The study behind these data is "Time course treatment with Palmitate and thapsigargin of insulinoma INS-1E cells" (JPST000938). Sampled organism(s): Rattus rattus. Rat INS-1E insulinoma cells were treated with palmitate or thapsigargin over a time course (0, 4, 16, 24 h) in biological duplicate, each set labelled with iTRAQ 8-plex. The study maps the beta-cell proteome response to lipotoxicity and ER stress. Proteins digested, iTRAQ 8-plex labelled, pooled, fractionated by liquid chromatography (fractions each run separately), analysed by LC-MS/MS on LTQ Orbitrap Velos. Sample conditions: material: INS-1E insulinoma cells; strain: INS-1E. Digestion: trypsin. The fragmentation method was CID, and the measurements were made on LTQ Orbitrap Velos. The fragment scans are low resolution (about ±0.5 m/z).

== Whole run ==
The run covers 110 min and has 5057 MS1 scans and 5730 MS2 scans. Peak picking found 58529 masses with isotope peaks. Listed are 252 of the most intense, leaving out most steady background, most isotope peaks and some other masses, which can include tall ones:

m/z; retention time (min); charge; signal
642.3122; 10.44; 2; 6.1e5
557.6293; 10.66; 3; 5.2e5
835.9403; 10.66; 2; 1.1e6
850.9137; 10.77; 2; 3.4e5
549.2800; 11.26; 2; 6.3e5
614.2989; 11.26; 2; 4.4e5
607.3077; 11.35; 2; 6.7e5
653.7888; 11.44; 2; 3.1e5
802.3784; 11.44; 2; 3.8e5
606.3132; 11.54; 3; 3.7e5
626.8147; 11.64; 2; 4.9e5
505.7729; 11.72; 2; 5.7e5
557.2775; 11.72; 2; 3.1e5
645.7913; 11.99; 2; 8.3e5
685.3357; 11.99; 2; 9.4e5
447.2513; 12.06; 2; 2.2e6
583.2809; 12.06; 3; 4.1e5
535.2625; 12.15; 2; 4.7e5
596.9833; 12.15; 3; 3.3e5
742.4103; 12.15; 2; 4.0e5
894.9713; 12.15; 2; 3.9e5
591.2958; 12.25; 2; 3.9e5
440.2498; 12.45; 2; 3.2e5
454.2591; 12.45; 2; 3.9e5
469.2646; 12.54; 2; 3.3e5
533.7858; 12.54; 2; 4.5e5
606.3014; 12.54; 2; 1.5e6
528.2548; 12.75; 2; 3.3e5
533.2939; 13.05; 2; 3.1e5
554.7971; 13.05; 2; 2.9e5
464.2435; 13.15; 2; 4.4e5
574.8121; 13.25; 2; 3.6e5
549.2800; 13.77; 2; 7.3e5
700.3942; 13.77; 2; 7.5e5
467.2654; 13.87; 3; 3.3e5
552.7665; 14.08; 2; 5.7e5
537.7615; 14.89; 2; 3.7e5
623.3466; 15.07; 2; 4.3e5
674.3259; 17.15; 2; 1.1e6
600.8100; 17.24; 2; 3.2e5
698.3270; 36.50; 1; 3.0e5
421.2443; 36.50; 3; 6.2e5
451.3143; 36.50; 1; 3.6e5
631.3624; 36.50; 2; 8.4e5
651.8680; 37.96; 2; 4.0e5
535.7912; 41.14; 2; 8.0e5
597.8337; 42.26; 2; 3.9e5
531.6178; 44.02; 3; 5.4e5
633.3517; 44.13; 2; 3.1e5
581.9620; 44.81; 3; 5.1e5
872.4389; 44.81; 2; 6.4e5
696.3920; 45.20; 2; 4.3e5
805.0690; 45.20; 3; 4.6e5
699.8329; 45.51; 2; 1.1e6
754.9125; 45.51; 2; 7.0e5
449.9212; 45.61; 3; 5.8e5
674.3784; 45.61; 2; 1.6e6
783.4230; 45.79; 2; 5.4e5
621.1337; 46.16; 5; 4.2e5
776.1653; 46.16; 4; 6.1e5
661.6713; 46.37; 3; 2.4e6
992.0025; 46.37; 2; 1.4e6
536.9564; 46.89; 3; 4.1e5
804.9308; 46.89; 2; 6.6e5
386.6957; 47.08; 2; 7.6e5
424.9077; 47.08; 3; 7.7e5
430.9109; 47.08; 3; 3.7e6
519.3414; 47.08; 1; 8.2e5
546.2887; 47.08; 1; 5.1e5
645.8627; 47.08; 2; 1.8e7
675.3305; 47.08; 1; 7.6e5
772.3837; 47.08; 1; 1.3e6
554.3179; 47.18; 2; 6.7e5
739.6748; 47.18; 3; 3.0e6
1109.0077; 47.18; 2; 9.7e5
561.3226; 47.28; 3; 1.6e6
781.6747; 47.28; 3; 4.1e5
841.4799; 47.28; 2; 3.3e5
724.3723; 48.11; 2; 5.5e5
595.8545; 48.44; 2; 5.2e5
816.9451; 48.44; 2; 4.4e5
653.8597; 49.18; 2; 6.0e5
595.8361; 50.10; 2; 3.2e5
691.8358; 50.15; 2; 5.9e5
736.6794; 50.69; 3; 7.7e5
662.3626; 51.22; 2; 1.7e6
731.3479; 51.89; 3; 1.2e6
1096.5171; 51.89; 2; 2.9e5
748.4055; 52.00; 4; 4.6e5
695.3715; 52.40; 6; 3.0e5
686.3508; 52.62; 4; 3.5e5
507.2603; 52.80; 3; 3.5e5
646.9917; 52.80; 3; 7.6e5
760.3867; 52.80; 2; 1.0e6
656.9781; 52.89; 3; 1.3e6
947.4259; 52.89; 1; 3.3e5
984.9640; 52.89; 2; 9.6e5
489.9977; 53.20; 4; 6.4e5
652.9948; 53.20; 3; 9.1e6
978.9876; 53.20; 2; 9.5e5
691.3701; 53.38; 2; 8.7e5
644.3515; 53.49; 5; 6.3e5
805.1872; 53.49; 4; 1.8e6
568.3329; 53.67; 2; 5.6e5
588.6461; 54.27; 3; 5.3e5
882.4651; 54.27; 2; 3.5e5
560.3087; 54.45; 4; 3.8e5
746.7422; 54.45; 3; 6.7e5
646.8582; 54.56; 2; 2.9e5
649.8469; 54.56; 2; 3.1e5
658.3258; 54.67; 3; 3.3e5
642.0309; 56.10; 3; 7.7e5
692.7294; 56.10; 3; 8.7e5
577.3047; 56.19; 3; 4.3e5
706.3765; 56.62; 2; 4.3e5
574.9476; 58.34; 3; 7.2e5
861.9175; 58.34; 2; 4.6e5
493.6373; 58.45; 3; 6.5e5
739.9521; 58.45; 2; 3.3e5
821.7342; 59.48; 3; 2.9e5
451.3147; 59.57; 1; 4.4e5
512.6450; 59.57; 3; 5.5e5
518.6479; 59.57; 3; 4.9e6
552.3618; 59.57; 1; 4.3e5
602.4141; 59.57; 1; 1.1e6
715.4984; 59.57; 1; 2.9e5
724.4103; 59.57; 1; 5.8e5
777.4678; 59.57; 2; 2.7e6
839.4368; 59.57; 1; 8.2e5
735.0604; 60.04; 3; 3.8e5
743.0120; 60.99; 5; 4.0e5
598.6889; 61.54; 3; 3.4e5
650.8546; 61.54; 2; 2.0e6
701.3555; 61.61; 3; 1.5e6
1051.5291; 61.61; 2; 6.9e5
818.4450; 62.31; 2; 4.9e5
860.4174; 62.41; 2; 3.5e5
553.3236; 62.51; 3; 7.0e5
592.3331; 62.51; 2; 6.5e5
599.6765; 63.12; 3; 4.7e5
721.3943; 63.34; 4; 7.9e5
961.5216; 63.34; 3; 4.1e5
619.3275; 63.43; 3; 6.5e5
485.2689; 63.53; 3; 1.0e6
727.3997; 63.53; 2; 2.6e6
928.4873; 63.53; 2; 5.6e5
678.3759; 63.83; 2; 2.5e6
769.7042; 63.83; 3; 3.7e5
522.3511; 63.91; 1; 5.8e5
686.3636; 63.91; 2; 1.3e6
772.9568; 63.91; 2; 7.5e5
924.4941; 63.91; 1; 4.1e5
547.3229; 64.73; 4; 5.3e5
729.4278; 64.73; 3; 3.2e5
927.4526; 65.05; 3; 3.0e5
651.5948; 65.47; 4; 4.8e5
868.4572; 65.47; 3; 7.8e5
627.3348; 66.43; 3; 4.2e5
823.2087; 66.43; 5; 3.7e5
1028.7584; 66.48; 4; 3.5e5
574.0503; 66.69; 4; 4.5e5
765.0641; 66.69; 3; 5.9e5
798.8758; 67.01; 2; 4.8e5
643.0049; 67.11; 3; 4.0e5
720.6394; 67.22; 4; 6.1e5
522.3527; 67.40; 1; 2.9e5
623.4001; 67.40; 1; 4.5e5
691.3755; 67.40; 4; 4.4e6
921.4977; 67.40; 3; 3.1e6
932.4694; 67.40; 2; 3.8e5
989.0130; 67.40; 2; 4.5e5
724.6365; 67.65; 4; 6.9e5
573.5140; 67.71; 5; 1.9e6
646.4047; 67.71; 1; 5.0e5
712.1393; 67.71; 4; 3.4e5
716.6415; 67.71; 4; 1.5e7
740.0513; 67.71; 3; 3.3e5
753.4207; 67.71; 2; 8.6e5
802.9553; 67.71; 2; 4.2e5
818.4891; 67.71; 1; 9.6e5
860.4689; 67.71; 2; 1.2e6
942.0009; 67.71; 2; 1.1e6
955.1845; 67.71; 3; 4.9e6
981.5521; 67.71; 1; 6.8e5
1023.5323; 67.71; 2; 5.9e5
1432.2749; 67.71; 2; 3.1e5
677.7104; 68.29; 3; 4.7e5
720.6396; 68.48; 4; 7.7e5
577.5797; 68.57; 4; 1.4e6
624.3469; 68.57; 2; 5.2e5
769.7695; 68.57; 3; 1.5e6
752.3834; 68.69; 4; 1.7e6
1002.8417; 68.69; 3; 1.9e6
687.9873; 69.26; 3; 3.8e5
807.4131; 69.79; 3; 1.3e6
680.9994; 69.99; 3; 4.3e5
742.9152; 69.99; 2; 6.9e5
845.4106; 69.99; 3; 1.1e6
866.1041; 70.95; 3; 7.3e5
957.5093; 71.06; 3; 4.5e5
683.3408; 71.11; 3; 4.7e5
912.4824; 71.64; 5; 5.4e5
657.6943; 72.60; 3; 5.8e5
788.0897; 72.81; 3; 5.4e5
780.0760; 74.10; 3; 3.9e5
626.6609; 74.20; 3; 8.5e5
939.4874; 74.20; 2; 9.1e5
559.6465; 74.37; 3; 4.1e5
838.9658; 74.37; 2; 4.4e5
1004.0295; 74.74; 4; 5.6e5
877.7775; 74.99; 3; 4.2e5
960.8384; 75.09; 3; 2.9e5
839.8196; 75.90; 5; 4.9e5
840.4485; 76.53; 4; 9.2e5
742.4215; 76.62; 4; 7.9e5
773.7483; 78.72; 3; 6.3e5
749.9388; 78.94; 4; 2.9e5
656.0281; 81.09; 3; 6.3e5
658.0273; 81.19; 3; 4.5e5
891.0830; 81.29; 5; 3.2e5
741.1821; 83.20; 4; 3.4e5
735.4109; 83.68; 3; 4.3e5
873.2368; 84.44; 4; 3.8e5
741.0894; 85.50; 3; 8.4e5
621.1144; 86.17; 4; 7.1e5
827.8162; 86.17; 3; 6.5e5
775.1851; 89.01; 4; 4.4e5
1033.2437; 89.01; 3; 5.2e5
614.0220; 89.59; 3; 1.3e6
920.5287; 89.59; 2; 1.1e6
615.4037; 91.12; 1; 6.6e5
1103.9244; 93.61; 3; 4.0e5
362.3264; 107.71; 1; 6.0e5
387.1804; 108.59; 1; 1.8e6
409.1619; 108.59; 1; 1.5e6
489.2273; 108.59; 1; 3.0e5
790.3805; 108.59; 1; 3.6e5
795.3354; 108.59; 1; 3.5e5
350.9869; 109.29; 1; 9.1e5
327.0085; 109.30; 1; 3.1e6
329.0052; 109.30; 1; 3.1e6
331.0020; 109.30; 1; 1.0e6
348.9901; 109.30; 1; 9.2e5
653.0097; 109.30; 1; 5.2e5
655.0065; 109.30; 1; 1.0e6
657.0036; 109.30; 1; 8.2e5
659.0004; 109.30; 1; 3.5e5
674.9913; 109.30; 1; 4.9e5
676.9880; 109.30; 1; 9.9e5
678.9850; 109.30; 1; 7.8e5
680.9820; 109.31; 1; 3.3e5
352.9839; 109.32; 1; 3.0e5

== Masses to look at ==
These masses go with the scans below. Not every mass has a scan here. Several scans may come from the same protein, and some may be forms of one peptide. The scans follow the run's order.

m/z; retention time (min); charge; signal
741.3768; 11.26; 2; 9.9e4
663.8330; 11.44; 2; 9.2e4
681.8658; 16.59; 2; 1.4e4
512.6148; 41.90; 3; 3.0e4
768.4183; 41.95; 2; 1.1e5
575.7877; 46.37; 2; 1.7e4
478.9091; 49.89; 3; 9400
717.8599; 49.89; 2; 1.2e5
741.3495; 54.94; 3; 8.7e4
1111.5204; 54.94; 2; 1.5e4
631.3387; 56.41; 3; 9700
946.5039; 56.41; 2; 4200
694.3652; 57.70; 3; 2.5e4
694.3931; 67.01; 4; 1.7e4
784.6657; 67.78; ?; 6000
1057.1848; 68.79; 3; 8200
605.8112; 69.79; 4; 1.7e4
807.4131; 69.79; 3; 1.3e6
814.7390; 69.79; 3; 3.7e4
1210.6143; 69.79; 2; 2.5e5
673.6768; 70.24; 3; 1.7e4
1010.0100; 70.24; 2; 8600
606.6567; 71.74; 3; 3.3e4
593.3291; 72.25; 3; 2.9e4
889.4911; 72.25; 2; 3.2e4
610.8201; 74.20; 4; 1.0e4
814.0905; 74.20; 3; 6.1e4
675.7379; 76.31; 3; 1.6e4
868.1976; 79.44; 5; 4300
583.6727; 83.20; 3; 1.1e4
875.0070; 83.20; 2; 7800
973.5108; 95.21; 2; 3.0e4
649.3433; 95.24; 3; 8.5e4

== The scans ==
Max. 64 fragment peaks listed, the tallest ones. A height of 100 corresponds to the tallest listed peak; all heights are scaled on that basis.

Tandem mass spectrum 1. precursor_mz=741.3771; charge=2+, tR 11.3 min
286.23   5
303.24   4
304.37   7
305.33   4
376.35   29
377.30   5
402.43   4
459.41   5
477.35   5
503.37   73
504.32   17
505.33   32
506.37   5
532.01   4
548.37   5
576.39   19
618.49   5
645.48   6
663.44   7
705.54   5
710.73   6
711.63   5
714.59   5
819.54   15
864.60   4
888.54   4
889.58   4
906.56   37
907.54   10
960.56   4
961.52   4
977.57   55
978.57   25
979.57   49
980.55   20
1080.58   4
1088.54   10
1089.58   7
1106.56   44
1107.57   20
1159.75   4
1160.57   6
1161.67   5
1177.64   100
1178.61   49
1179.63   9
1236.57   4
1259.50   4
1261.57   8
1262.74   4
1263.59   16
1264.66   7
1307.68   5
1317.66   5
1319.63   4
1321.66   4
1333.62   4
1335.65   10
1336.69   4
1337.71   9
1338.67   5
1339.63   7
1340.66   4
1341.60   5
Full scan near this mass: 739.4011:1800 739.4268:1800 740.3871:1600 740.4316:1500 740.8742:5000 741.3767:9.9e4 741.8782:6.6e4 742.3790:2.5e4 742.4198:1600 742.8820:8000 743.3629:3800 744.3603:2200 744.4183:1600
Marked peaks: y3+ at 303.24 | y4+ at 402.43 | y5+ at 503.37 | y6+ at 618.49 | y8+ at 819.54 | y9+ at 906.56 | y10+ at 977.57 | y11+ at 1106.56 | b1+ at 376.35 | b2+ at 505.33 | b3+ at 576.39 | b4+ at 663.44 | b6+ at 864.60 | b7+ at 979.57 | b8+ at 1080.58 | b10+ at 1236.57 | b11+ at 1307.68 | y3-NH3+ at 286.23 | y9-H2O+ at 888.54 | y10-NH3+ at 960.56 | y11-H2O+ at 1088.54 | b4-H2O+ at 645.48 | a2+ at 477.35 | a3+ at 548.37 | b1+ isotope at 377.30 | y5+ isotope at 504.32 | b2+ isotope at 506.37 | y9+ isotope at 907.54 | y10+ isotope at 978.57 | b7+ isotope at 980.55 | y11+ isotope at 1107.57
Likeliest peptide: (itraq8)-AEASSNDTVGAR
Assignment confidence: 99%
Protein: Protein capicua homolog (Cic, A0A8I6APH0, Rattus norvegicus)

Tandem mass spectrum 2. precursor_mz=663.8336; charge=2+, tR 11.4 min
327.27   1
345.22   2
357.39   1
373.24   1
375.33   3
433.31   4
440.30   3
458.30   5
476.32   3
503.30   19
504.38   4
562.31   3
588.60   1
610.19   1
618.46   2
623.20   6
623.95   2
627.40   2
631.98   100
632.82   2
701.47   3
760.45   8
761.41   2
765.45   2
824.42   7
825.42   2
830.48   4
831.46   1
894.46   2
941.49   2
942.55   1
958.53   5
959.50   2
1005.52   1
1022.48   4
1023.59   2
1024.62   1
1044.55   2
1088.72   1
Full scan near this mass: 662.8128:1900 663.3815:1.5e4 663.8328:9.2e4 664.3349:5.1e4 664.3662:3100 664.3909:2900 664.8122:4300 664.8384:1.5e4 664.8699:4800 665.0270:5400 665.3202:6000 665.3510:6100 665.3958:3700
Marked peaks: y4+ at 503.30 | y5+ at 618.46 | b1+ at 433.31 | b2+ at 562.31 | b4+ at 824.42 | y4+ isotope at 504.38 | b4+ isotope at 825.42
Likeliest peptide: (itraq8)-QEM(ox)DSLQR
Assignment confidence: 90%
Protein: Golgin A3 (Golga3, D3ZLD5, Rattus norvegicus)

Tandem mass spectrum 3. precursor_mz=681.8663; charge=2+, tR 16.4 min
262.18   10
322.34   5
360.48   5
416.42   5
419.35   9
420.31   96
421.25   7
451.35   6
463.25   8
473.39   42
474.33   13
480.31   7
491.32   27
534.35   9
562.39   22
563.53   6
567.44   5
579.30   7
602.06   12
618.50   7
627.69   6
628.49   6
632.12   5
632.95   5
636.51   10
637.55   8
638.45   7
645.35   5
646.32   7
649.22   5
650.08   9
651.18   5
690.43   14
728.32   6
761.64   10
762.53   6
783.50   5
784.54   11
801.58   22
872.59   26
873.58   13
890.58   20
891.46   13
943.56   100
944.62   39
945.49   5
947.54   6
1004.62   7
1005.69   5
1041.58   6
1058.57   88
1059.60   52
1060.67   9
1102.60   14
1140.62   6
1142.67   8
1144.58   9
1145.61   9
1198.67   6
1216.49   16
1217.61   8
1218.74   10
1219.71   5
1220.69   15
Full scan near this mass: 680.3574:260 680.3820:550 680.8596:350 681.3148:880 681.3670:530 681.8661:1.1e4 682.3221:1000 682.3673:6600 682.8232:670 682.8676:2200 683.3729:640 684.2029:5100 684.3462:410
Marked peaks: y4+ at 416.42 | y5+ at 473.39 | y8+ at 801.58 | y9+ at 872.59 | y10+ at 943.56 | b1+ at 420.31 | b2+ at 491.32 | b3+ at 562.39 | b4+ at 690.43 | b6+ at 890.58 | b7+ at 947.54 | b8+ at 1004.62 | y8-H2O+ at 783.50 | y8-NH3+ at 784.54 | a2+ at 463.25 | a3+ at 534.35 | b1+ isotope at 421.25 | y5+ isotope at 474.33 | b3+ isotope at 563.53 | y9+ isotope at 873.58 | b6+ isotope at 891.46 | y10+ isotope at 944.62 | b8+ isotope at 1005.69
Likeliest peptide: (itraq8)-DAAQAEGGLAR
Assignment confidence: 99%
Protein: MMR_HSR1 domain containing protein RGD1359460, isoform CRA_a (Noa1, A6JCV1, Rattus norvegicus)

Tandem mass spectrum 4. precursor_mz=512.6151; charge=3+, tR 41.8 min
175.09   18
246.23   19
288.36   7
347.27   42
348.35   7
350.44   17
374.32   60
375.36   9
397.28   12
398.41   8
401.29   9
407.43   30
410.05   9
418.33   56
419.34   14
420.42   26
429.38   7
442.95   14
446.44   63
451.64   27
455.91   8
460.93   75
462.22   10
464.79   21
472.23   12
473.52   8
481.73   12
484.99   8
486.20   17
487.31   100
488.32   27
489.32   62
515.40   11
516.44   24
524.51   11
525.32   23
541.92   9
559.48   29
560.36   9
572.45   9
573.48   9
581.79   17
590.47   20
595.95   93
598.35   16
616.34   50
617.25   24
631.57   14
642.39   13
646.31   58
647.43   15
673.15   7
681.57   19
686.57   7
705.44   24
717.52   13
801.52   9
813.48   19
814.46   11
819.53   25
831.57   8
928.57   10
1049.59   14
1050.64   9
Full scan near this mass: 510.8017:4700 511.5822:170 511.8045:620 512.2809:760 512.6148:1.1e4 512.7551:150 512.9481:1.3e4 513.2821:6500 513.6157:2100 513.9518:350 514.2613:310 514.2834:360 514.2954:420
Marked peaks: y1+ at 175.09 | y2+ at 246.23 | y3+ at 374.32 | y4+ at 487.31 | y5+ at 616.34 | y6+ at 717.52 | y7+ at 831.57 | y8++ at 473.52 | y9++ at 524.51 | b1+ at 418.33 | b2+ at 489.32 | b3+ at 590.47 | b4+ at 705.44 | b5+ at 819.53 | b6++ at 460.93 | b7+ at 1049.59 | b7++ at 525.32 | b8++ at 581.79 | b9++ at 646.31 | b10++ at 681.57 | y5-H2O+ at 598.35 | y7-H2O+ at 813.48 | y7-H2O++ at 407.43 | y9-H2O++ at 515.40 | b3-H2O+ at 572.45 | b5-H2O+ at 801.52 | b5-H2O++ at 401.29 | b7-H2O++ at 516.44 | y3+ isotope at 375.36 | b1+ isotope at 419.34 | y4+ isotope at 488.32 | y5+ isotope at 617.25 | y7-H2O+ isotope at 814.46 | b7+ isotope at 1050.64
Likeliest peptide: (itraq8)-LATDNTELQAR
Assignment confidence: 99%
Protein: Nuclear mitotic apparatus protein 1 (Numa1, F1LW91, Rattus norvegicus)

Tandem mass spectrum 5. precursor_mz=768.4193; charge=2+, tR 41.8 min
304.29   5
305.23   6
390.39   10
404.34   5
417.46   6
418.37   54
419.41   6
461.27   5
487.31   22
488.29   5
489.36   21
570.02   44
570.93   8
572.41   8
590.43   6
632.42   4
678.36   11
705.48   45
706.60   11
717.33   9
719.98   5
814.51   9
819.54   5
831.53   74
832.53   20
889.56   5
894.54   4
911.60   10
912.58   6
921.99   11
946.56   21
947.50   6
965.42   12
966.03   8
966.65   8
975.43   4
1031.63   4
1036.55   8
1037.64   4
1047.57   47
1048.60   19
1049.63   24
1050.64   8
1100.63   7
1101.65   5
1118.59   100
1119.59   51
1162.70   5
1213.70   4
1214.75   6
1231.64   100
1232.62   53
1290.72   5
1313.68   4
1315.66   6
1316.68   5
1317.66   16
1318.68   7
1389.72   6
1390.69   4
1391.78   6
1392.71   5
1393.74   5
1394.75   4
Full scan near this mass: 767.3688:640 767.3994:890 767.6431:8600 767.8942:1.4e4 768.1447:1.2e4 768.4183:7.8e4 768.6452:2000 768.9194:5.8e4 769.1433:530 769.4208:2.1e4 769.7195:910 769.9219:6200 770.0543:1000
Same neutral mass as scan 4, at another charge and at about the same time. Shared peaks include scan 4's b2+, b3+, b4+, b5+, b7+, y4+, y6+ and y7+.
Marked peaks: y4+ at 487.31 | y6+ at 717.33 | y7+ at 831.53 | y8+ at 946.56 | y9+ at 1047.57 | y10+ at 1118.59 | b1+ at 418.37 | b2+ at 489.36 | b3+ at 590.43 | b4+ at 705.48 | b5+ at 819.54 | b7+ at 1049.63 | b8+ at 1162.70 | b9+ at 1290.72 | y7-NH3+ at 814.51 | y10-H2O+ at 1100.63 | b3-H2O+ at 572.41 | b7-H2O+ at 1031.63 | a1+ at 390.39 | b1+ isotope at 419.41 | y4+ isotope at 488.29 | b4+ isotope at 706.60 | y7+ isotope at 832.53 | y8+ isotope at 947.50 | y9+ isotope at 1048.60 | b7+ isotope at 1050.64 | y10+ isotope at 1119.59
Likeliest peptide: (itraq8)-LATDNTELQAR
Assignment confidence: 99%
Protein: Nuclear mitotic apparatus protein 1 (Numa1, F1LW91, Rattus norvegicus)

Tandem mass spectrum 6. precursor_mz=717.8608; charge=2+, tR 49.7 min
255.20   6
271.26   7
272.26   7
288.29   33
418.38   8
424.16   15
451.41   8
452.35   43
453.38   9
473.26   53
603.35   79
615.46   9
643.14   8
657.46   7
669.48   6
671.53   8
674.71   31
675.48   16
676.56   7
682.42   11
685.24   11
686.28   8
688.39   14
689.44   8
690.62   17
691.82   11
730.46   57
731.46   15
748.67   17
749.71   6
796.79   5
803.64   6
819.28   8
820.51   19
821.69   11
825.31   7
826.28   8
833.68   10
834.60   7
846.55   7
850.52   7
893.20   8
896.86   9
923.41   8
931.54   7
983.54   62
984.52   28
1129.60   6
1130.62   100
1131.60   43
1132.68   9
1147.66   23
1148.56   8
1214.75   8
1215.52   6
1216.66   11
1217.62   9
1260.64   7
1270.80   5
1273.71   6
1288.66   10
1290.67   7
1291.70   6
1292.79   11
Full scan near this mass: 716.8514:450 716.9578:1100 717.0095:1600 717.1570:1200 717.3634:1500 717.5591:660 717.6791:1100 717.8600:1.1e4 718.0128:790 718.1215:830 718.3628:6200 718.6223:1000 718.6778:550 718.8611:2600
Marked peaks: y2+ at 288.29 | y7+ at 820.51 | y8+ at 983.54 | b1+ at 452.35 | b2+ at 615.46 | b3+ at 730.46 | b5+ at 931.54 | b7+ at 1147.66 | b8+ at 1260.64 | y2-NH3+ at 271.26 | y6-NH3+ at 688.39 | b7-H2O+ at 1129.60 | b7-NH3+ at 1130.62 | b1+ isotope at 453.38 | y6-NH3+ isotope at 689.44 | b3+ isotope at 731.46 | y7+ isotope at 821.69 | y8+ isotope at 984.52 | b7-NH3+ isotope at 1131.60 | b7+ isotope at 1148.56
Likeliest peptide: (itraq8)-FYDSNSELR
Assignment confidence: 98%
Protein: Ciz1 protein (Ciz1, B2RYH1, Rattus norvegicus)

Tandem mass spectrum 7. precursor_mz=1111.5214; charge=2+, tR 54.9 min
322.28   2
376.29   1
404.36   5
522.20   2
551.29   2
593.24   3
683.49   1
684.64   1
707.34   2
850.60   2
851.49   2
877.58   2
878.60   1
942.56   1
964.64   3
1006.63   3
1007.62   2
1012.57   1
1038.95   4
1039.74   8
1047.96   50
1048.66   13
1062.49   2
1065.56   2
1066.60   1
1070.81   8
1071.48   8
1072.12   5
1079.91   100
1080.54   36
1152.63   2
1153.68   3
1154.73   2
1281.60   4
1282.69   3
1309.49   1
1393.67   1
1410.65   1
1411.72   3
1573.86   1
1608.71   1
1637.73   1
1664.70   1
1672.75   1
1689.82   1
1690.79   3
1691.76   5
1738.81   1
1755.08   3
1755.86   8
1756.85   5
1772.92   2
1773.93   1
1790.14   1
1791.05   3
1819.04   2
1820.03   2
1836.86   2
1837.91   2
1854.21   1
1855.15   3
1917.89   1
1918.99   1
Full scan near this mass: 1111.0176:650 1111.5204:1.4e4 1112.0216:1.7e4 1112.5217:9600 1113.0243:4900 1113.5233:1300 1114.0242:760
Marked peaks: y2+ at 322.28 | y5+ at 593.24 | y8+ at 850.60 | y9+ at 964.64 | y10+ at 1065.56 | y11+ at 1152.63 | y12+ at 1281.60 | b1+ at 404.36 | b6+ at 1070.81 | y10-NH3+ at 1048.66 | b10-H2O+ at 1411.72 | y10+ isotope at 1066.60 | y12+ isotope at 1282.69
Likeliest peptide: (itraq8)-VM(ox)NM(ox)EESTNGSLAAEFR
Assignment confidence: 99%
Protein: Signal transducer and activator of transcription 1 (Stat1, A0A0G2JX93, Rattus norvegicus)

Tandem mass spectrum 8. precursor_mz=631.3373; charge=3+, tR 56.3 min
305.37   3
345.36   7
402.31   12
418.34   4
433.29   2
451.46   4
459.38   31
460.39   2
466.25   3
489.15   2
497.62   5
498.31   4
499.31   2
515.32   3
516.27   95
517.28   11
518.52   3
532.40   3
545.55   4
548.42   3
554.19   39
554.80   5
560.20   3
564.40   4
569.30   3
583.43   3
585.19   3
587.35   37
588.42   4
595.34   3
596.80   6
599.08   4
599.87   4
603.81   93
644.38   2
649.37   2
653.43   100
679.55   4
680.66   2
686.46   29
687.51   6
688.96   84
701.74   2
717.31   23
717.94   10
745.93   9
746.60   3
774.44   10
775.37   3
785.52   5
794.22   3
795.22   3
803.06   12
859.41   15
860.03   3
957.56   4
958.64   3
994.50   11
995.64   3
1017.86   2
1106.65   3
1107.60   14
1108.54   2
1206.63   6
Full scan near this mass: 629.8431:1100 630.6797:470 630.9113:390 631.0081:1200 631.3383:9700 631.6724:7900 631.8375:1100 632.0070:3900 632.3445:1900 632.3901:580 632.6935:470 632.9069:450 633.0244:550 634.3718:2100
Marked peaks: y3+ at 345.36 | y4+ at 402.31 | y5+ at 459.38 | y6+ at 516.27 | y7+ at 587.35 | y8+ at 686.46 | y9+ at 785.52 | b3+ at 649.37 | b6+ at 994.50 | b7+ at 1107.60 | b8+ at 1206.63 | b8++ at 603.81 | b9++ at 653.43 | b10++ at 688.96 | b11++ at 717.31 | b12++ at 745.93 | b13++ at 774.44 | b14++ at 803.06 | b15++ at 859.41 | y5+ isotope at 460.39 | y6+ isotope at 517.28 | y7+ isotope at 588.42 | y8+ isotope at 687.51 | b6+ isotope at 995.64 | b7+ isotope at 1108.54
Likeliest peptide: (itraq8)-SQESEELVVAGGGGLR
Assignment confidence: 99%
Protein: Protein piccolo (Pclo, Q9JKS6, Rattus norvegicus)

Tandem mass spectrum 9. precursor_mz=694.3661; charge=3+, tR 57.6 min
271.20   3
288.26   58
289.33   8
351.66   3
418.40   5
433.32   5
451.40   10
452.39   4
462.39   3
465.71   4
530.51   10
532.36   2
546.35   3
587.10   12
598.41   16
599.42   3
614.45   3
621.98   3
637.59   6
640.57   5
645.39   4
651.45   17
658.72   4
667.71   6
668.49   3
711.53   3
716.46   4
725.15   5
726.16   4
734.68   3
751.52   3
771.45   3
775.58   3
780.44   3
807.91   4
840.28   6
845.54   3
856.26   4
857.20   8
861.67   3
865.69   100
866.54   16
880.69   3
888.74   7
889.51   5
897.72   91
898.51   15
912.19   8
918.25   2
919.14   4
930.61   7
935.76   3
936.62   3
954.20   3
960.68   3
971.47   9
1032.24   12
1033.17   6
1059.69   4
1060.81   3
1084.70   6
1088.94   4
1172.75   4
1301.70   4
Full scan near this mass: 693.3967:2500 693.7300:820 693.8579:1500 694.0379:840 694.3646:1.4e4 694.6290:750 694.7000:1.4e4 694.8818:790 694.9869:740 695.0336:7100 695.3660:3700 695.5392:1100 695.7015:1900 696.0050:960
Marked peaks: y2+ at 288.26 | y4+ at 532.36 | y6+ at 780.44 | b1+ at 433.32 | b2+ at 546.35 | b5+ at 930.61 | b6+ at 1059.69 | b6++ at 530.51 | b7+ at 1172.75 | b7++ at 587.10 | b8+ at 1301.70 | b8++ at 651.45 | b9++ at 725.15 | b10++ at 775.58 | b12++ at 897.72 | b13++ at 954.20 | y2-NH3+ at 271.20 | b6+ isotope at 1060.81
Likeliest peptide: (itraq8)-QLRVEELEM(ox)TEDIR
Assignment confidence: 99%
Protein: Golgi apparatus protein 1 (Glg1, Q62638, Rattus norvegicus)

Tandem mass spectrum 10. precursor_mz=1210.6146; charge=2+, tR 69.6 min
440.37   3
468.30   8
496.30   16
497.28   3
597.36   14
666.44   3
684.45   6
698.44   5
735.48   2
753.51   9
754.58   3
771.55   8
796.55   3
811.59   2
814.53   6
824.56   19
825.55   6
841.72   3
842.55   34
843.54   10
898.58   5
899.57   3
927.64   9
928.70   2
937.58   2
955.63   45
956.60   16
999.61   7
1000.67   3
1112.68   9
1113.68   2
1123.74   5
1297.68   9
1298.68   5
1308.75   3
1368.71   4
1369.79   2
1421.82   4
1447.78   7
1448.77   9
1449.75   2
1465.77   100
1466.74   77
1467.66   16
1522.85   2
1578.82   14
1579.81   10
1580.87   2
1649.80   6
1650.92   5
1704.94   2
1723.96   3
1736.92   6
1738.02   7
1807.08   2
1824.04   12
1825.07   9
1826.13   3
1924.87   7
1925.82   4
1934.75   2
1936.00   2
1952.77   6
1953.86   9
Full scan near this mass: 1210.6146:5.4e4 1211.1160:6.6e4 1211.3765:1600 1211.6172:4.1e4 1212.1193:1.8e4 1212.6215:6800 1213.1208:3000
Marked peaks: y4+ at 496.30 | y6+ at 698.44 | y7+ at 811.59 | y8+ at 898.58 | y9+ at 999.61 | y10+ at 1112.68 | y12+ at 1297.68 | y13+ at 1368.71 | y14+ at 1465.77 | y15+ at 1578.82 | y16+ at 1649.80 | y17+ at 1736.92 | y18+ at 1824.04 | b1+ at 468.30 | b2+ at 597.36 | b3+ at 684.45 | b4+ at 771.55 | b5+ at 842.55 | b6+ at 955.63 | b8+ at 1123.74 | b10+ at 1308.75 | b11+ at 1421.82 | b12+ at 1522.85 | b16+ at 1924.87 | y14-H2O+ at 1447.78 | y14-NH3+ at 1448.77 | y18-NH3+ at 1807.08 | y19-NH3+ at 1936.00 | b3-H2O+ at 666.44 | b4-H2O+ at 753.51 | b5-H2O+ at 824.56 | b6-H2O+ at 937.58 | b14-H2O+ at 1704.94 | a1+ at 440.37 | a5+ at 814.53 | a6+ at 927.64 | y4+ isotope at 497.28 | b4-H2O+ isotope at 754.58 | b5+ isotope at 843.54 | y8+ isotope at 899.57 | b6+ isotope at 956.60 | y9+ isotope at 1000.67 | y10+ isotope at 1113.68 | y12+ isotope at 1298.68 | y13+ isotope at 1369.79 | y14-NH3+ isotope at 1449.75 | y14+ isotope at 1466.74 | y15+ isotope at 1579.81 | y16+ isotope at 1650.92 | y17+ isotope at 1738.02 | y18+ isotope at 1825.07 | b16+ isotope at 1925.82
Likeliest peptide: (itraq8)-YESSALPAGQLTSLSDYASR
Assignment confidence: 99%
Protein: Heat shock protein 75 kDa, mitochondrial (Trap1, Q5XHZ0, Rattus norvegicus)

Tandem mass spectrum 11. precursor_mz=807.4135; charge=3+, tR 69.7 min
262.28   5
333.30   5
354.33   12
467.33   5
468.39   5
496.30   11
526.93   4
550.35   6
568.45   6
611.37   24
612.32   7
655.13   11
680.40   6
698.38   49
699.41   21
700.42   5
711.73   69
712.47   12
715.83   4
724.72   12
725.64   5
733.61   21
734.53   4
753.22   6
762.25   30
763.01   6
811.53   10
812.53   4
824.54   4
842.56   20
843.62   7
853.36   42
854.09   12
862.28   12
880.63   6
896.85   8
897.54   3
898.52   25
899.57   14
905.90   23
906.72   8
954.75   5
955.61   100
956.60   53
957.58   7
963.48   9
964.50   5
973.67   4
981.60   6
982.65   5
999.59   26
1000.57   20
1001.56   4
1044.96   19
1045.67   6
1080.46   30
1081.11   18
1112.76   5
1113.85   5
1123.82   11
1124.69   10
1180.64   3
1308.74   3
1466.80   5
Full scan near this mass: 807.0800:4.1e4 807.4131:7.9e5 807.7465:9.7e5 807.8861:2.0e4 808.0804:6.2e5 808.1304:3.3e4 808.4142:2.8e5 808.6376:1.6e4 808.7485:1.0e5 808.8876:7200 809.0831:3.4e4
The same neutral mass as scan 10, at another charge and at about the same time. Recurring here: scan 10's b6+, b10+, y4+, y6+, y7+, y8+, y9+ and y10+.
Marked peaks: y2+ at 262.28 | y3+ at 333.30 | y4+ at 496.30 | y5+ at 611.37 | y6+ at 698.38 | y7+ at 811.53 | y8+ at 898.52 | y9+ at 999.59 | y10+ at 1112.76 | y14++ at 733.61 | b1+ at 468.39 | b5+ at 842.56 | b6+ at 955.61 | b9+ at 1180.64 | b10+ at 1308.74 | b10++ at 655.13 | b11++ at 711.73 | b12++ at 762.25 | b14++ at 862.28 | b15++ at 905.90 | b16++ at 963.48 | b17++ at 1044.96 | b18++ at 1080.46 | y6-H2O+ at 680.40 | y9-H2O+ at 981.60 | b5-H2O+ at 824.54 | b14-H2O++ at 853.36 | b15-H2O++ at 896.85 | b19++ or b8+ at 1123.82 | y5+ isotope at 612.32 | y6+ isotope at 699.41 | y7+ isotope at 812.53 | b5+ isotope at 843.62 | y8+ isotope at 899.57 | b6+ isotope at 956.60 | y9-H2O+ isotope at 982.65 | y9+ isotope at 1000.57 | y10+ isotope at 1113.85
Likeliest peptide: (itraq8)-YESSALPAGQLTSLSDYASR
Assignment confidence: 99%
Protein: Heat shock protein 75 kDa, mitochondrial (Trap1, Q5XHZ0, Rattus norvegicus)

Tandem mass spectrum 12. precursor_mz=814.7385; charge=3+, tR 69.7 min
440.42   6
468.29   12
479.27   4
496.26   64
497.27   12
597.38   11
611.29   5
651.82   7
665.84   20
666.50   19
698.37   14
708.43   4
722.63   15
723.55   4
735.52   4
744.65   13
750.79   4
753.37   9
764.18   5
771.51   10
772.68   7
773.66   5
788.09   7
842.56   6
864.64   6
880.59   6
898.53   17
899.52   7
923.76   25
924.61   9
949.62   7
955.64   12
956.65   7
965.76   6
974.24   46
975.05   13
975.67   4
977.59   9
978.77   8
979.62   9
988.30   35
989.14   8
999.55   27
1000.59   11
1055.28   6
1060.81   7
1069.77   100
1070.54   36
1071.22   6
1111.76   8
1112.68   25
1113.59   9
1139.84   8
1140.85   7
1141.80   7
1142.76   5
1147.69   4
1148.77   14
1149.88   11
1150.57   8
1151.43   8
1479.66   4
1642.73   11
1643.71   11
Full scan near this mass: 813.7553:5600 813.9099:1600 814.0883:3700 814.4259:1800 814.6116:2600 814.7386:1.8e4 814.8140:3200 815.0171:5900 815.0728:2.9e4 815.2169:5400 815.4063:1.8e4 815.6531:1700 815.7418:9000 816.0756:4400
Marked peaks: no assignments
Likeliest peptide: no peptide assigned

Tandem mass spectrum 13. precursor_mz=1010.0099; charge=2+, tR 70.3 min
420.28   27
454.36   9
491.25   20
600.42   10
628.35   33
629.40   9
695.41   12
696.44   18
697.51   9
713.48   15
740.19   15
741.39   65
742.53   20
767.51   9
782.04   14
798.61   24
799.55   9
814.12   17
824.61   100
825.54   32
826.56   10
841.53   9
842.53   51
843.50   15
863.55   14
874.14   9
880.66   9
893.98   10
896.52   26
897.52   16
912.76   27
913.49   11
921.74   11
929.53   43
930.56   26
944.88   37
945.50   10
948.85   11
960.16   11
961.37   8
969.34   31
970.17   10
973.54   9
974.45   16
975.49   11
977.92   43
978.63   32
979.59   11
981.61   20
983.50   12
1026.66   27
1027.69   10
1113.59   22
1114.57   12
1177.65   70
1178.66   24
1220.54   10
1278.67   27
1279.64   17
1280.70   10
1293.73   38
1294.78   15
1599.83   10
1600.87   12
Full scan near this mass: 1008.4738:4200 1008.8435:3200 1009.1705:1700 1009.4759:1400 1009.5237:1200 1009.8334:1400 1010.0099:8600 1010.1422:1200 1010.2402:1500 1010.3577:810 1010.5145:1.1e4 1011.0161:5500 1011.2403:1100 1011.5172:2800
Marked peaks: y8+ at 896.52 | y11+ at 1177.65 | y12+ at 1278.67 | y15+ at 1599.83 | b1+ at 420.28 | b2+ at 491.25 | b3+ at 628.35 | b4+ at 741.39 | b5+ at 842.53 | b7+ at 1026.66 | b10+ at 1293.73 | b13++ at 814.12 | b5-H2O+ at 824.61 | a3+ at 600.42 | a4+ at 713.48 | b3+ isotope at 629.40 | b4+ isotope at 742.53 | b5-H2O+ isotope at 825.54 | b5+ isotope at 843.50 | y8+ isotope at 897.52 | b7+ isotope at 1027.69 | y11+ isotope at 1178.66 | y12+ isotope at 1279.64 | b10+ isotope at 1294.78 | y15+ isotope at 1600.87
Likeliest peptide: (itraq8)-DAHLTPSPGLGEM(ox)FNL
Assignment confidence: 99%
Protein: RCG39252 (rCG_39252, A6KSQ0, Rattus norvegicus)

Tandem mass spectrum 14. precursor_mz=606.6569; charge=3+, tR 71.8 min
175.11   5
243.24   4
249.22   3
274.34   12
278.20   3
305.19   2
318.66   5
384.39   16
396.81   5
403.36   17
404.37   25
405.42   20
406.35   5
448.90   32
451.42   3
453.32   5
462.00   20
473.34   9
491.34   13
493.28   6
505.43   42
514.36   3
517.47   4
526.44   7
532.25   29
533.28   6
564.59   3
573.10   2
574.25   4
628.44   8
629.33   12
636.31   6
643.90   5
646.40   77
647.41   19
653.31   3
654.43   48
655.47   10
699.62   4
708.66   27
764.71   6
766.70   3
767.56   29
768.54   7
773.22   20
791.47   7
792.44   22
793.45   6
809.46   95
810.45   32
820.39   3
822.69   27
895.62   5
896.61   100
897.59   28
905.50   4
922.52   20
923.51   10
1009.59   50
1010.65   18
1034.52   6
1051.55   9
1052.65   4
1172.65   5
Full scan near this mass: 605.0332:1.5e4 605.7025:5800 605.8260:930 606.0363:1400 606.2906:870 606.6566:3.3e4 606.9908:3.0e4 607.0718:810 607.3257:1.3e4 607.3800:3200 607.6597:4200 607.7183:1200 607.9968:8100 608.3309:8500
Marked peaks: y1+ at 175.11 | y2+ at 274.34 | y3+ at 403.36 | y4+ at 532.25 | y5+ at 646.40 | y6+ at 809.46 | y7+ at 922.52 | y7++ at 462.00 | y8+ at 1051.55 | y8++ at 526.44 | b1+ at 404.37 | b2+ at 491.34 | b3+ at 654.43 | b4+ at 767.56 | b4++ at 384.39 | b5+ at 896.61 | b5++ at 448.90 | b6+ at 1009.59 | b6++ at 505.43 | b7+ at 1172.65 | b8++ at 643.90 | b9++ at 708.66 | b10++ at 773.22 | b11++ at 822.69 | y4-H2O+ at 514.36 | y5-H2O+ at 628.44 | y5-NH3+ at 629.33 | y6-H2O+ at 791.47 | y6-NH3+ at 792.44 | y7-NH3+ at 905.50 | y8-NH3+ at 1034.52 | y8-H2O++ at 517.47 | b2-H2O+ at 473.34 | y4+ isotope at 533.28 | y5+ isotope at 647.41 | b3+ isotope at 655.47 | b4+ isotope at 768.54 | y6-NH3+ isotope at 793.45 | y6+ isotope at 810.45 | b5+ isotope at 897.59 | y7+ isotope at 923.51 | b6+ isotope at 1010.65 | y8+ isotope at 1052.65
Likeliest peptide: (itraq8)-VSYLEIYNEEVR
Assignment confidence: 99%
Protein: Kinesin-like protein (Kif3a, A0A8I6AP89, Rattus norvegicus)

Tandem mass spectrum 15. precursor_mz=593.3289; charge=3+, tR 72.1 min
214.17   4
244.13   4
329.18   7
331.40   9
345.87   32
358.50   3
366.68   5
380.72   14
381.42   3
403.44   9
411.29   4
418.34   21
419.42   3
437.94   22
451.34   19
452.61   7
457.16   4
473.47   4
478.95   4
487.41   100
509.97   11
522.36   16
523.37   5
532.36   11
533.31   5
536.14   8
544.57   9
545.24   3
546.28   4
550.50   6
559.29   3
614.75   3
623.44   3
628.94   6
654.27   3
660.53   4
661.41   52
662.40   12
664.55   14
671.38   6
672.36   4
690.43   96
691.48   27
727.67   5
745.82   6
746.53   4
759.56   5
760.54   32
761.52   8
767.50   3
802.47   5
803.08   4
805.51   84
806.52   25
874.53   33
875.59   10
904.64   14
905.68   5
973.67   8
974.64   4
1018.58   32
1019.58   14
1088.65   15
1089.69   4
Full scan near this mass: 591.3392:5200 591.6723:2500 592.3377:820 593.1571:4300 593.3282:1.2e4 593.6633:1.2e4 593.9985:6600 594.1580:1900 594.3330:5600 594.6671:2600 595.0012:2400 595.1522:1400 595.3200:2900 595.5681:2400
Marked peaks: y3+ at 451.34 | y4+ at 522.36 | y6+ at 690.43 | y6++ at 345.87 | y7+ at 805.51 | y7++ at 403.44 | y8+ at 904.64 | y9+ at 1018.58 | y9++ at 509.97 | y10++ at 559.29 | b1+ at 418.34 | b2+ at 532.36 | b3+ at 661.41 | b3++ at 331.40 | b4+ at 760.54 | b5+ at 874.53 | b5++ at 437.94 | b6+ at 973.67 | b6++ at 487.41 | b7+ at 1088.65 | b9++ at 628.94 | b10++ at 664.55 | b12++ at 802.47 | b7-H2O++ at 536.14 | b1+ isotope at 419.42 | y4+ isotope at 523.37 | b2+ isotope at 533.31 | b3+ isotope at 662.40 | y6+ isotope at 691.48 | b4+ isotope at 761.52 | y7+ isotope at 806.52 | b5+ isotope at 875.59 | y8+ isotope at 905.68 | b6+ isotope at 974.64 | y9+ isotope at 1019.58 | b7+ isotope at 1089.69
Likeliest peptide: (itraq8)-INEVNVDPAAYLR
Assignment confidence: 99%
Protein: DSN1 component of MIS12 kinetochore complex (Dsn1, A0A8I6AFX7, Rattus norvegicus)

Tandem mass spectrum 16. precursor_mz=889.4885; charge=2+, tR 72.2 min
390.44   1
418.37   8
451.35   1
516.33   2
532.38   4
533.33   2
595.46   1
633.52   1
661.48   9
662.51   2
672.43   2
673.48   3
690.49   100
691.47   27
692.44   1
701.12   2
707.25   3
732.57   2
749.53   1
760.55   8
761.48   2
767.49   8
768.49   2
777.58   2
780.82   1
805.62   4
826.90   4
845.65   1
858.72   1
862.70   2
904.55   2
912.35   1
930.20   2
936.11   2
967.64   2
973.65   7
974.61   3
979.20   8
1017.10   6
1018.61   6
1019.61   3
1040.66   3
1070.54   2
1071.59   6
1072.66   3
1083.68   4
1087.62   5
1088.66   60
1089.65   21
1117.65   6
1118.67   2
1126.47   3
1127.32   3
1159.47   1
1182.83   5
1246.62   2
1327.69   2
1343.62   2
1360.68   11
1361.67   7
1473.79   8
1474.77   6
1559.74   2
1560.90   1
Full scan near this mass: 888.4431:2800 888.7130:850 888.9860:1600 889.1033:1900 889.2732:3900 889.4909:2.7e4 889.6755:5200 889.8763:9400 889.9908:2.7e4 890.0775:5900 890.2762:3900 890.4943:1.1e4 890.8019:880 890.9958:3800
Same neutral mass as scan 15, in a different charge state and at about the same time. Shared peaks include that scan's b3+, b4+, b6+, b7+, y3+, y6+, y7+ and y9+.
Marked peaks: y3+ at 451.35 | y6+ at 690.49 | y7+ at 805.62 | y9+ at 1018.61 | y10+ at 1117.65 | y11+ at 1246.62 | y12+ at 1360.68 | b1+ at 418.37 | b2+ at 532.38 | b3+ at 661.48 | b4+ at 760.55 | b6+ at 973.65 | b7+ at 1088.66 | y6-NH3+ at 673.48 | b7-H2O+ at 1070.54 | b7-NH3+ at 1071.59 | b11-NH3+ at 1473.79 | a4+ at 732.57 | b2+ isotope at 533.33 | b3+ isotope at 662.51 | y6+ isotope at 691.47 | b4+ isotope at 761.48 | b6+ isotope at 974.61 | y9+ isotope at 1019.61 | b7-NH3+ isotope at 1072.66 | b7+ isotope at 1089.65 | y10+ isotope at 1118.67 | y12+ isotope at 1361.67 | b11-NH3+ isotope at 1474.77
Likeliest peptide: (itraq8)-INEVNVDPAAYLR
Assignment confidence: 99%
Protein: DSN1 component of MIS12 kinetochore complex (Dsn1, A0A8I6AFX7, Rattus norvegicus)

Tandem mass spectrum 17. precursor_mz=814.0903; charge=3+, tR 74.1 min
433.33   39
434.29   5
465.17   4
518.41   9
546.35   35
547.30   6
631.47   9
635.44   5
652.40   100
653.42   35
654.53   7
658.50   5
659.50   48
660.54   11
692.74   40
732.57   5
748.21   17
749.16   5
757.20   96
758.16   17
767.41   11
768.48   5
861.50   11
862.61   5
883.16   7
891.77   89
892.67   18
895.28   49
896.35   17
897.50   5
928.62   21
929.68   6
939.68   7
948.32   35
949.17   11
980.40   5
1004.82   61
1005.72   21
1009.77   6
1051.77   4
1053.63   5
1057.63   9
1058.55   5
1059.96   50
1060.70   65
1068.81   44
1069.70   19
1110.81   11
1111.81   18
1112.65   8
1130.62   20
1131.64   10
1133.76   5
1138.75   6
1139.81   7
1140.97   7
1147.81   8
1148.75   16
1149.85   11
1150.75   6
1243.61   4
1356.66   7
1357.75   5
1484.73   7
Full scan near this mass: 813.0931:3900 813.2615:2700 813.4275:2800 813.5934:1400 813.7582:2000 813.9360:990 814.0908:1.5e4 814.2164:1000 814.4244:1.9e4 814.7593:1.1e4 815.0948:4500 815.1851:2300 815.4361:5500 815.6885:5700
Marked peaks: y5+ at 652.40 | y6+ at 767.41 | y11++ at 692.74 | y12++ at 757.20 | y15++ at 891.77 | y16++ at 948.32 | y17++ at 1004.82 | b1+ at 433.33 | b2+ at 546.35 | b3+ at 659.50 | b6+ at 928.62 | b7+ at 1057.63 | b13++ at 895.28 | b16++ at 1053.63 | b17++ at 1133.76 | y5-NH3+ at 635.44 | a2+ at 518.41 | a3+ at 631.47 | b1+ isotope at 434.29 | b2+ isotope at 547.30 | y5+ isotope at 653.42 | b3+ isotope at 660.54 | y6+ isotope at 768.48 | b6+ isotope at 929.68 | b7+ isotope at 1058.55
Likeliest peptide: (itraq8)-QLIPGDEFALREDGLFC(cam)R
Assignment confidence: 99%
Protein: Insulin gene enhancer protein ISL-1 (Isl1, P61374, Rattus norvegicus)

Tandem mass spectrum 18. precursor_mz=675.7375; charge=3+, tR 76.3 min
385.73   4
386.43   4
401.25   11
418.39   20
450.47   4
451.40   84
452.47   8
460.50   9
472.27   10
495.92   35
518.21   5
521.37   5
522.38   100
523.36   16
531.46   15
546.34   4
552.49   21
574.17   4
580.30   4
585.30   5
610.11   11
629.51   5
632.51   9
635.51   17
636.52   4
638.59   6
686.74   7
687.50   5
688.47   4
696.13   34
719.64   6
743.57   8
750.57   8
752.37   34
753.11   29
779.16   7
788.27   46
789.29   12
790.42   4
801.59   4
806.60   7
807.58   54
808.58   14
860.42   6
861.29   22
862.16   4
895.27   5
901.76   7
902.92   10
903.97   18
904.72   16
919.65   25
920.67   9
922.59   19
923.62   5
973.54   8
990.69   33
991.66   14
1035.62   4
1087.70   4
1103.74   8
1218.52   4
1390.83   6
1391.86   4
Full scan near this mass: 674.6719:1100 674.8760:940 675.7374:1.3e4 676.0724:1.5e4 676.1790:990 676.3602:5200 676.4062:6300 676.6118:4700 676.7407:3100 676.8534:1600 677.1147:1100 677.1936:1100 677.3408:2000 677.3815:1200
Marked peaks: y1+ at 451.40 | y2+ at 522.38 | y3+ at 635.51 | y4+ at 750.57 | y5+ at 807.58 | y6+ at 922.59 | y7+ at 1035.62 | b1+ at 418.39 | b2+ at 531.46 | b3+ at 632.51 | b4+ at 719.64 | b5+ at 806.60 | b6+ at 919.65 | b6++ at 460.50 | b7+ at 990.69 | b7++ at 495.92 | b8+ at 1103.74 | b8++ at 552.49 | b9++ at 610.11 | b10++ at 638.59 | b11+ at 1390.83 | b11++ at 696.13 | b12++ at 752.37 | b13++ at 788.27 | b10-H2O++ at 629.51 | b12-H2O++ at 743.57 | b13-H2O++ at 779.16 | y1+ isotope at 452.47 | y2+ isotope at 523.36 | y3+ isotope at 636.52 | y5+ isotope at 808.58 | b6+ isotope at 920.67 | y6+ isotope at 923.62 | b7+ isotope at 991.66 | b11+ isotope at 1391.86
Likeliest peptide: (itraq8)-ILTSSLALN(deam)GDLAK(itraq8)
Assignment confidence: 99%
Protein: Tankyrase 1 binding protein 1 (Tnks1bp1, D3ZF26, Rattus norvegicus)

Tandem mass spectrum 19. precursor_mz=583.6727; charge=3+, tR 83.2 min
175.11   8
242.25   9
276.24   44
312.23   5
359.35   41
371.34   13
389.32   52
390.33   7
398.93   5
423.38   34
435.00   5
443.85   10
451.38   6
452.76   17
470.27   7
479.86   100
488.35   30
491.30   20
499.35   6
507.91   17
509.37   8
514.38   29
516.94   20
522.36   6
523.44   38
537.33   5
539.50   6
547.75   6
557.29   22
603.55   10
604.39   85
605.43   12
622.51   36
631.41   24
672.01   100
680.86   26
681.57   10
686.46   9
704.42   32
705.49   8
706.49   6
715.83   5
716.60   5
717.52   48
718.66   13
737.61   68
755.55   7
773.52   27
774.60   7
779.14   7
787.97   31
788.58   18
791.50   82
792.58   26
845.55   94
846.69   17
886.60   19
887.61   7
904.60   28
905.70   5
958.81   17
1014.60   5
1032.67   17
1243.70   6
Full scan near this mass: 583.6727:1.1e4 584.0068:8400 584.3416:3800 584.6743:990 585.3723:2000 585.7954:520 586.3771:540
Marked peaks: y1+ at 175.11 | y2+ at 276.24 | y3+ at 389.32 | y4+ at 488.35 | y6+ at 704.42 | y7+ at 791.50 | y8+ at 904.60 | y8++ at 452.76 | y9+ at 1032.67 | y9++ at 516.94 | b2+ at 491.30 | b3+ at 604.39 | b4+ at 717.52 | b4++ at 359.35 | b5+ at 845.55 | b5++ at 423.38 | b6++ at 479.86 | b7++ at 523.44 | b9++ at 631.41 | b10++ at 680.86 | b11++ at 737.61 | b12++ at 787.97 | y3-H2O+ at 371.34 | y4-H2O+ at 470.27 | y5-H2O+ at 557.29 | y6-H2O+ at 686.46 | y7-H2O+ at 773.52 | y8-H2O+ at 886.60 | y8-H2O++ at 443.85 | y9-H2O+ at 1014.60 | y9-H2O++ at 507.91 | b7-H2O++ at 514.38 | b9-H2O+ at 1243.70 | b9-H2O++ at 622.51 | b10-H2O++ at 672.01 | b12-H2O++ at 779.14 | y3+ isotope at 390.33 | b3+ isotope at 605.43 | y6+ isotope at 705.49 | b4+ isotope at 718.66 | y7-H2O+ isotope at 774.60 | y7+ isotope at 792.58 | b5+ isotope at 846.69 | y8-H2O+ isotope at 887.61 | y8+ isotope at 905.70
Likeliest peptide: (itraq8)-DALIQLSESVLTR
Assignment confidence: 99%
Protein: All trans-polyprenyl-diphosphate synthase PDSS1 (Pdss1, M0R6Q9, Rattus norvegicus)

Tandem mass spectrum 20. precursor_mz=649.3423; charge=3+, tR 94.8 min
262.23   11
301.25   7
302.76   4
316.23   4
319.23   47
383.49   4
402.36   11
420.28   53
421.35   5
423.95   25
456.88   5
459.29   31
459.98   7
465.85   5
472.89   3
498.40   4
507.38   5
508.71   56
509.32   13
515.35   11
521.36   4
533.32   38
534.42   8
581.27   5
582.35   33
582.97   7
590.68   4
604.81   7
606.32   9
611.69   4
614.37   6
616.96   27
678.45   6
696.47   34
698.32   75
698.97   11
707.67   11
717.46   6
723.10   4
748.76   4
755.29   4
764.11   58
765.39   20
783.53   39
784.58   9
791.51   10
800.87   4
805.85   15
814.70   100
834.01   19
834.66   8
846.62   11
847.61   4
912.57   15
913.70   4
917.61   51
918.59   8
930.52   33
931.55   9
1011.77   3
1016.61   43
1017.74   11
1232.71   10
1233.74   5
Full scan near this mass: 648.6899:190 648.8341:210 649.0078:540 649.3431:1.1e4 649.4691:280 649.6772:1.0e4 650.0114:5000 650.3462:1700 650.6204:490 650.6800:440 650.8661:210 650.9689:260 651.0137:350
Marked peaks: y2+ at 262.23 | y3+ at 319.23 | y5+ at 533.32 | y6+ at 696.47 | y7+ at 783.53 | y8+ at 930.52 | y8++ at 465.85 | b2+ at 507.38 | b4+ at 717.46 | b5+ at 846.62 | b5++ at 423.95 | b6+ at 917.61 | b6++ at 459.29 | b7+ at 1016.61 | b7++ at 508.71 | b8++ at 582.35 | b10++ at 707.67 | b12++ at 814.70 | y3-H2O+ at 301.25 | y4-H2O+ at 402.36 | y6-H2O+ at 678.45 | y8-H2O++ at 456.88 | y11-H2O++ at 606.32 | b9-H2O+ at 1232.71 | b9-H2O++ at 616.96 | b10-H2O++ at 698.32 | b13-H2O++ at 834.01 | y4+ or b1+ at 420.28 | y9++ or y5-H2O+ at 515.35 | y14++ or b11++ at 764.11 | y5+ isotope at 534.42 | y7+ isotope at 784.58 | b5+ isotope at 847.61 | b6+ isotope at 918.59 | y8+ isotope at 931.55 | b7+ isotope at 1017.74 | b9-H2O+ isotope at 1233.74
Likeliest peptide: (itraq8)-DSPIEAVFSYLTGSR
Assignment confidence: 99%
Protein: Nuclear pore complex protein Nup98-Nup96 (Nup98, P49793, Rattus norvegicus)

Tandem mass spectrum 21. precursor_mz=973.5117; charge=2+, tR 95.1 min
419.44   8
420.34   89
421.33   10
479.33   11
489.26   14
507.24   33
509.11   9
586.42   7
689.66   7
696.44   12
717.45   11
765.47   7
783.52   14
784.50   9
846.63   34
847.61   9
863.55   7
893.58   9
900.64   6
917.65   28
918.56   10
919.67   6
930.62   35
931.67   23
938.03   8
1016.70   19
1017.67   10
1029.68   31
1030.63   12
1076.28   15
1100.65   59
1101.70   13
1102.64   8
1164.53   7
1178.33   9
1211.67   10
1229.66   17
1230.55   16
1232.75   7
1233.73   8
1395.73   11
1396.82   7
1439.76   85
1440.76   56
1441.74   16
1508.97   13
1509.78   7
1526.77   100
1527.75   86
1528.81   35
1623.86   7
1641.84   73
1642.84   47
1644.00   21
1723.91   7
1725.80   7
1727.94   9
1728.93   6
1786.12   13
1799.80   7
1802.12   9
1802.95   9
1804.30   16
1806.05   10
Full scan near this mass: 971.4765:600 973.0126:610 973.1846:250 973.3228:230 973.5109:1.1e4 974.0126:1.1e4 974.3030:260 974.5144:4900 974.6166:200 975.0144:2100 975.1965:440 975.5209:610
Same neutral mass as scan 20, at another charge and at about the same time. The peaks in common include that scan's b2+, b4+, b5+, b6+, b7+, y6+, y7+ and y8+.
Marked peaks: y6+ at 696.44 | y7+ at 783.52 | y8+ at 930.62 | y9+ at 1029.68 | y10+ at 1100.65 | y11+ at 1229.66 | y13+ at 1439.76 | y14+ at 1526.77 | b2+ at 507.24 | b4+ at 717.45 | b5+ at 846.63 | b6+ at 917.65 | b7+ at 1016.70 | y7-H2O+ at 765.47 | y11-H2O+ at 1211.67 | b2-H2O+ at 489.26 | b3-H2O+ at 586.42 | b6-NH3+ at 900.64 | b9-H2O+ at 1232.75 | b9-NH3+ at 1233.73 | b10-H2O+ at 1395.73 | a2+ at 479.33 | a4+ at 689.66 | y4+ or b1+ at 420.34 | b11-H2O+ or y14-H2O+ at 1508.97 | y7+ isotope at 784.50 | b5+ isotope at 847.61 | b6+ isotope at 918.56 | y8+ isotope at 931.67 | b7+ isotope at 1017.67 | y9+ isotope at 1030.63 | y10+ isotope at 1101.70 | y11+ isotope at 1230.55 | y13+ isotope at 1440.76 | y14+ isotope at 1527.75
Likeliest peptide: (itraq8)-DSPIEAVFSYLTGSR
Assignment confidence: 99%
Protein: Nuclear pore complex protein Nup98-Nup96 (Nup98, P49793, Rattus norvegicus)

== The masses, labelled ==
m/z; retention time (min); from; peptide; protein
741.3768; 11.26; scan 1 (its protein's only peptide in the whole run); (itraq8)-AEASSNDTVGAR; Cic (rests on one peptide)
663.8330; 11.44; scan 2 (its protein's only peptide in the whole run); (itraq8)-QEM(ox)DSLQR; Golga3 (rests on one peptide)
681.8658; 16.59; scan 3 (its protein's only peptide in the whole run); (itraq8)-DAAQAEGGLAR; Noa1 (rests on one peptide)
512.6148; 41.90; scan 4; (itraq8)-LATDNTELQAR; Numa1
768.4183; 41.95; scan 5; (itraq8)-LATDNTELQAR; Numa1
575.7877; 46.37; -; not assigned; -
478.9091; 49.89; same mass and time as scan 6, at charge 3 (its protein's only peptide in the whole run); (itraq8)-FYDSNSELR; Ciz1 (rests on one peptide)
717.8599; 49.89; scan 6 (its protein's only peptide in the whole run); (itraq8)-FYDSNSELR; Ciz1 (rests on one peptide)
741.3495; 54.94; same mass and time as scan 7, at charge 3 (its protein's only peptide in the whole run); (itraq8)-VM(ox)NM(ox)EESTNGSLAAEFR; Stat1 (rests on one peptide)
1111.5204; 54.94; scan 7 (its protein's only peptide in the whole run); (itraq8)-VM(ox)NM(ox)EESTNGSLAAEFR; Stat1 (rests on one peptide)
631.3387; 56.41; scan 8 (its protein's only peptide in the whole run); (itraq8)-SQESEELVVAGGGGLR; Pclo (rests on one peptide)
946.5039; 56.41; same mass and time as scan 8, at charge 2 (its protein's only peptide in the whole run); (itraq8)-SQESEELVVAGGGGLR; Pclo (rests on one peptide)
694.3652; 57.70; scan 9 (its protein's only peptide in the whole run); (itraq8)-QLRVEELEM(ox)TEDIR; Glg1 (rests on one peptide)
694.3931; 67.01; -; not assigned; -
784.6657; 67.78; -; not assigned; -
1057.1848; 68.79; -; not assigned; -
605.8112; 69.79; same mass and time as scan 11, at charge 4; (itraq8)-YESSALPAGQLTSLSDYASR; Trap1
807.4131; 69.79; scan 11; (itraq8)-YESSALPAGQLTSLSDYASR; Trap1
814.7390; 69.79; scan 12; not assigned; -
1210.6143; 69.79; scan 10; (itraq8)-YESSALPAGQLTSLSDYASR; Trap1
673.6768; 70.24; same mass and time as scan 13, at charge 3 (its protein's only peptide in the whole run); (itraq8)-DAHLTPSPGLGEM(ox)FNL; RCG39252 (A6KSQ0) (rests on one peptide)
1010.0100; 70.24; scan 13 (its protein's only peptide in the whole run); (itraq8)-DAHLTPSPGLGEM(ox)FNL; RCG39252 (A6KSQ0) (rests on one peptide)
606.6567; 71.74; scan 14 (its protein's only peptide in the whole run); (itraq8)-VSYLEIYNEEVR; Kif3a (rests on one peptide)
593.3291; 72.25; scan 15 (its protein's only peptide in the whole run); (itraq8)-INEVNVDPAAYLR; Dsn1 (rests on one peptide)
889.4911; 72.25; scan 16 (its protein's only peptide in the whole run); (itraq8)-INEVNVDPAAYLR; Dsn1 (rests on one peptide)
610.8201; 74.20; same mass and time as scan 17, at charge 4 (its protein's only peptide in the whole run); (itraq8)-QLIPGDEFALREDGLFC(cam)R; Isl1 (rests on one peptide)
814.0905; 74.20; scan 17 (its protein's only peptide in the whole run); (itraq8)-QLIPGDEFALREDGLFC(cam)R; Isl1 (rests on one peptide)
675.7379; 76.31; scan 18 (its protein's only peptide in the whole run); (itraq8)-ILTSSLALN(deam)GDLAK(itraq8); Tnks1bp1 (rests on one peptide)
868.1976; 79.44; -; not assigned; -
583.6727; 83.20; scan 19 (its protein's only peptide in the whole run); (itraq8)-DALIQLSESVLTR; Pdss1 (rests on one peptide)
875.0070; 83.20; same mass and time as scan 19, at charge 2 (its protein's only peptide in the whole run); (itraq8)-DALIQLSESVLTR; Pdss1 (rests on one peptide)
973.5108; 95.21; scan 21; (itraq8)-DSPIEAVFSYLTGSR; Nup98
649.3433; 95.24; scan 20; (itraq8)-DSPIEAVFSYLTGSR; Nup98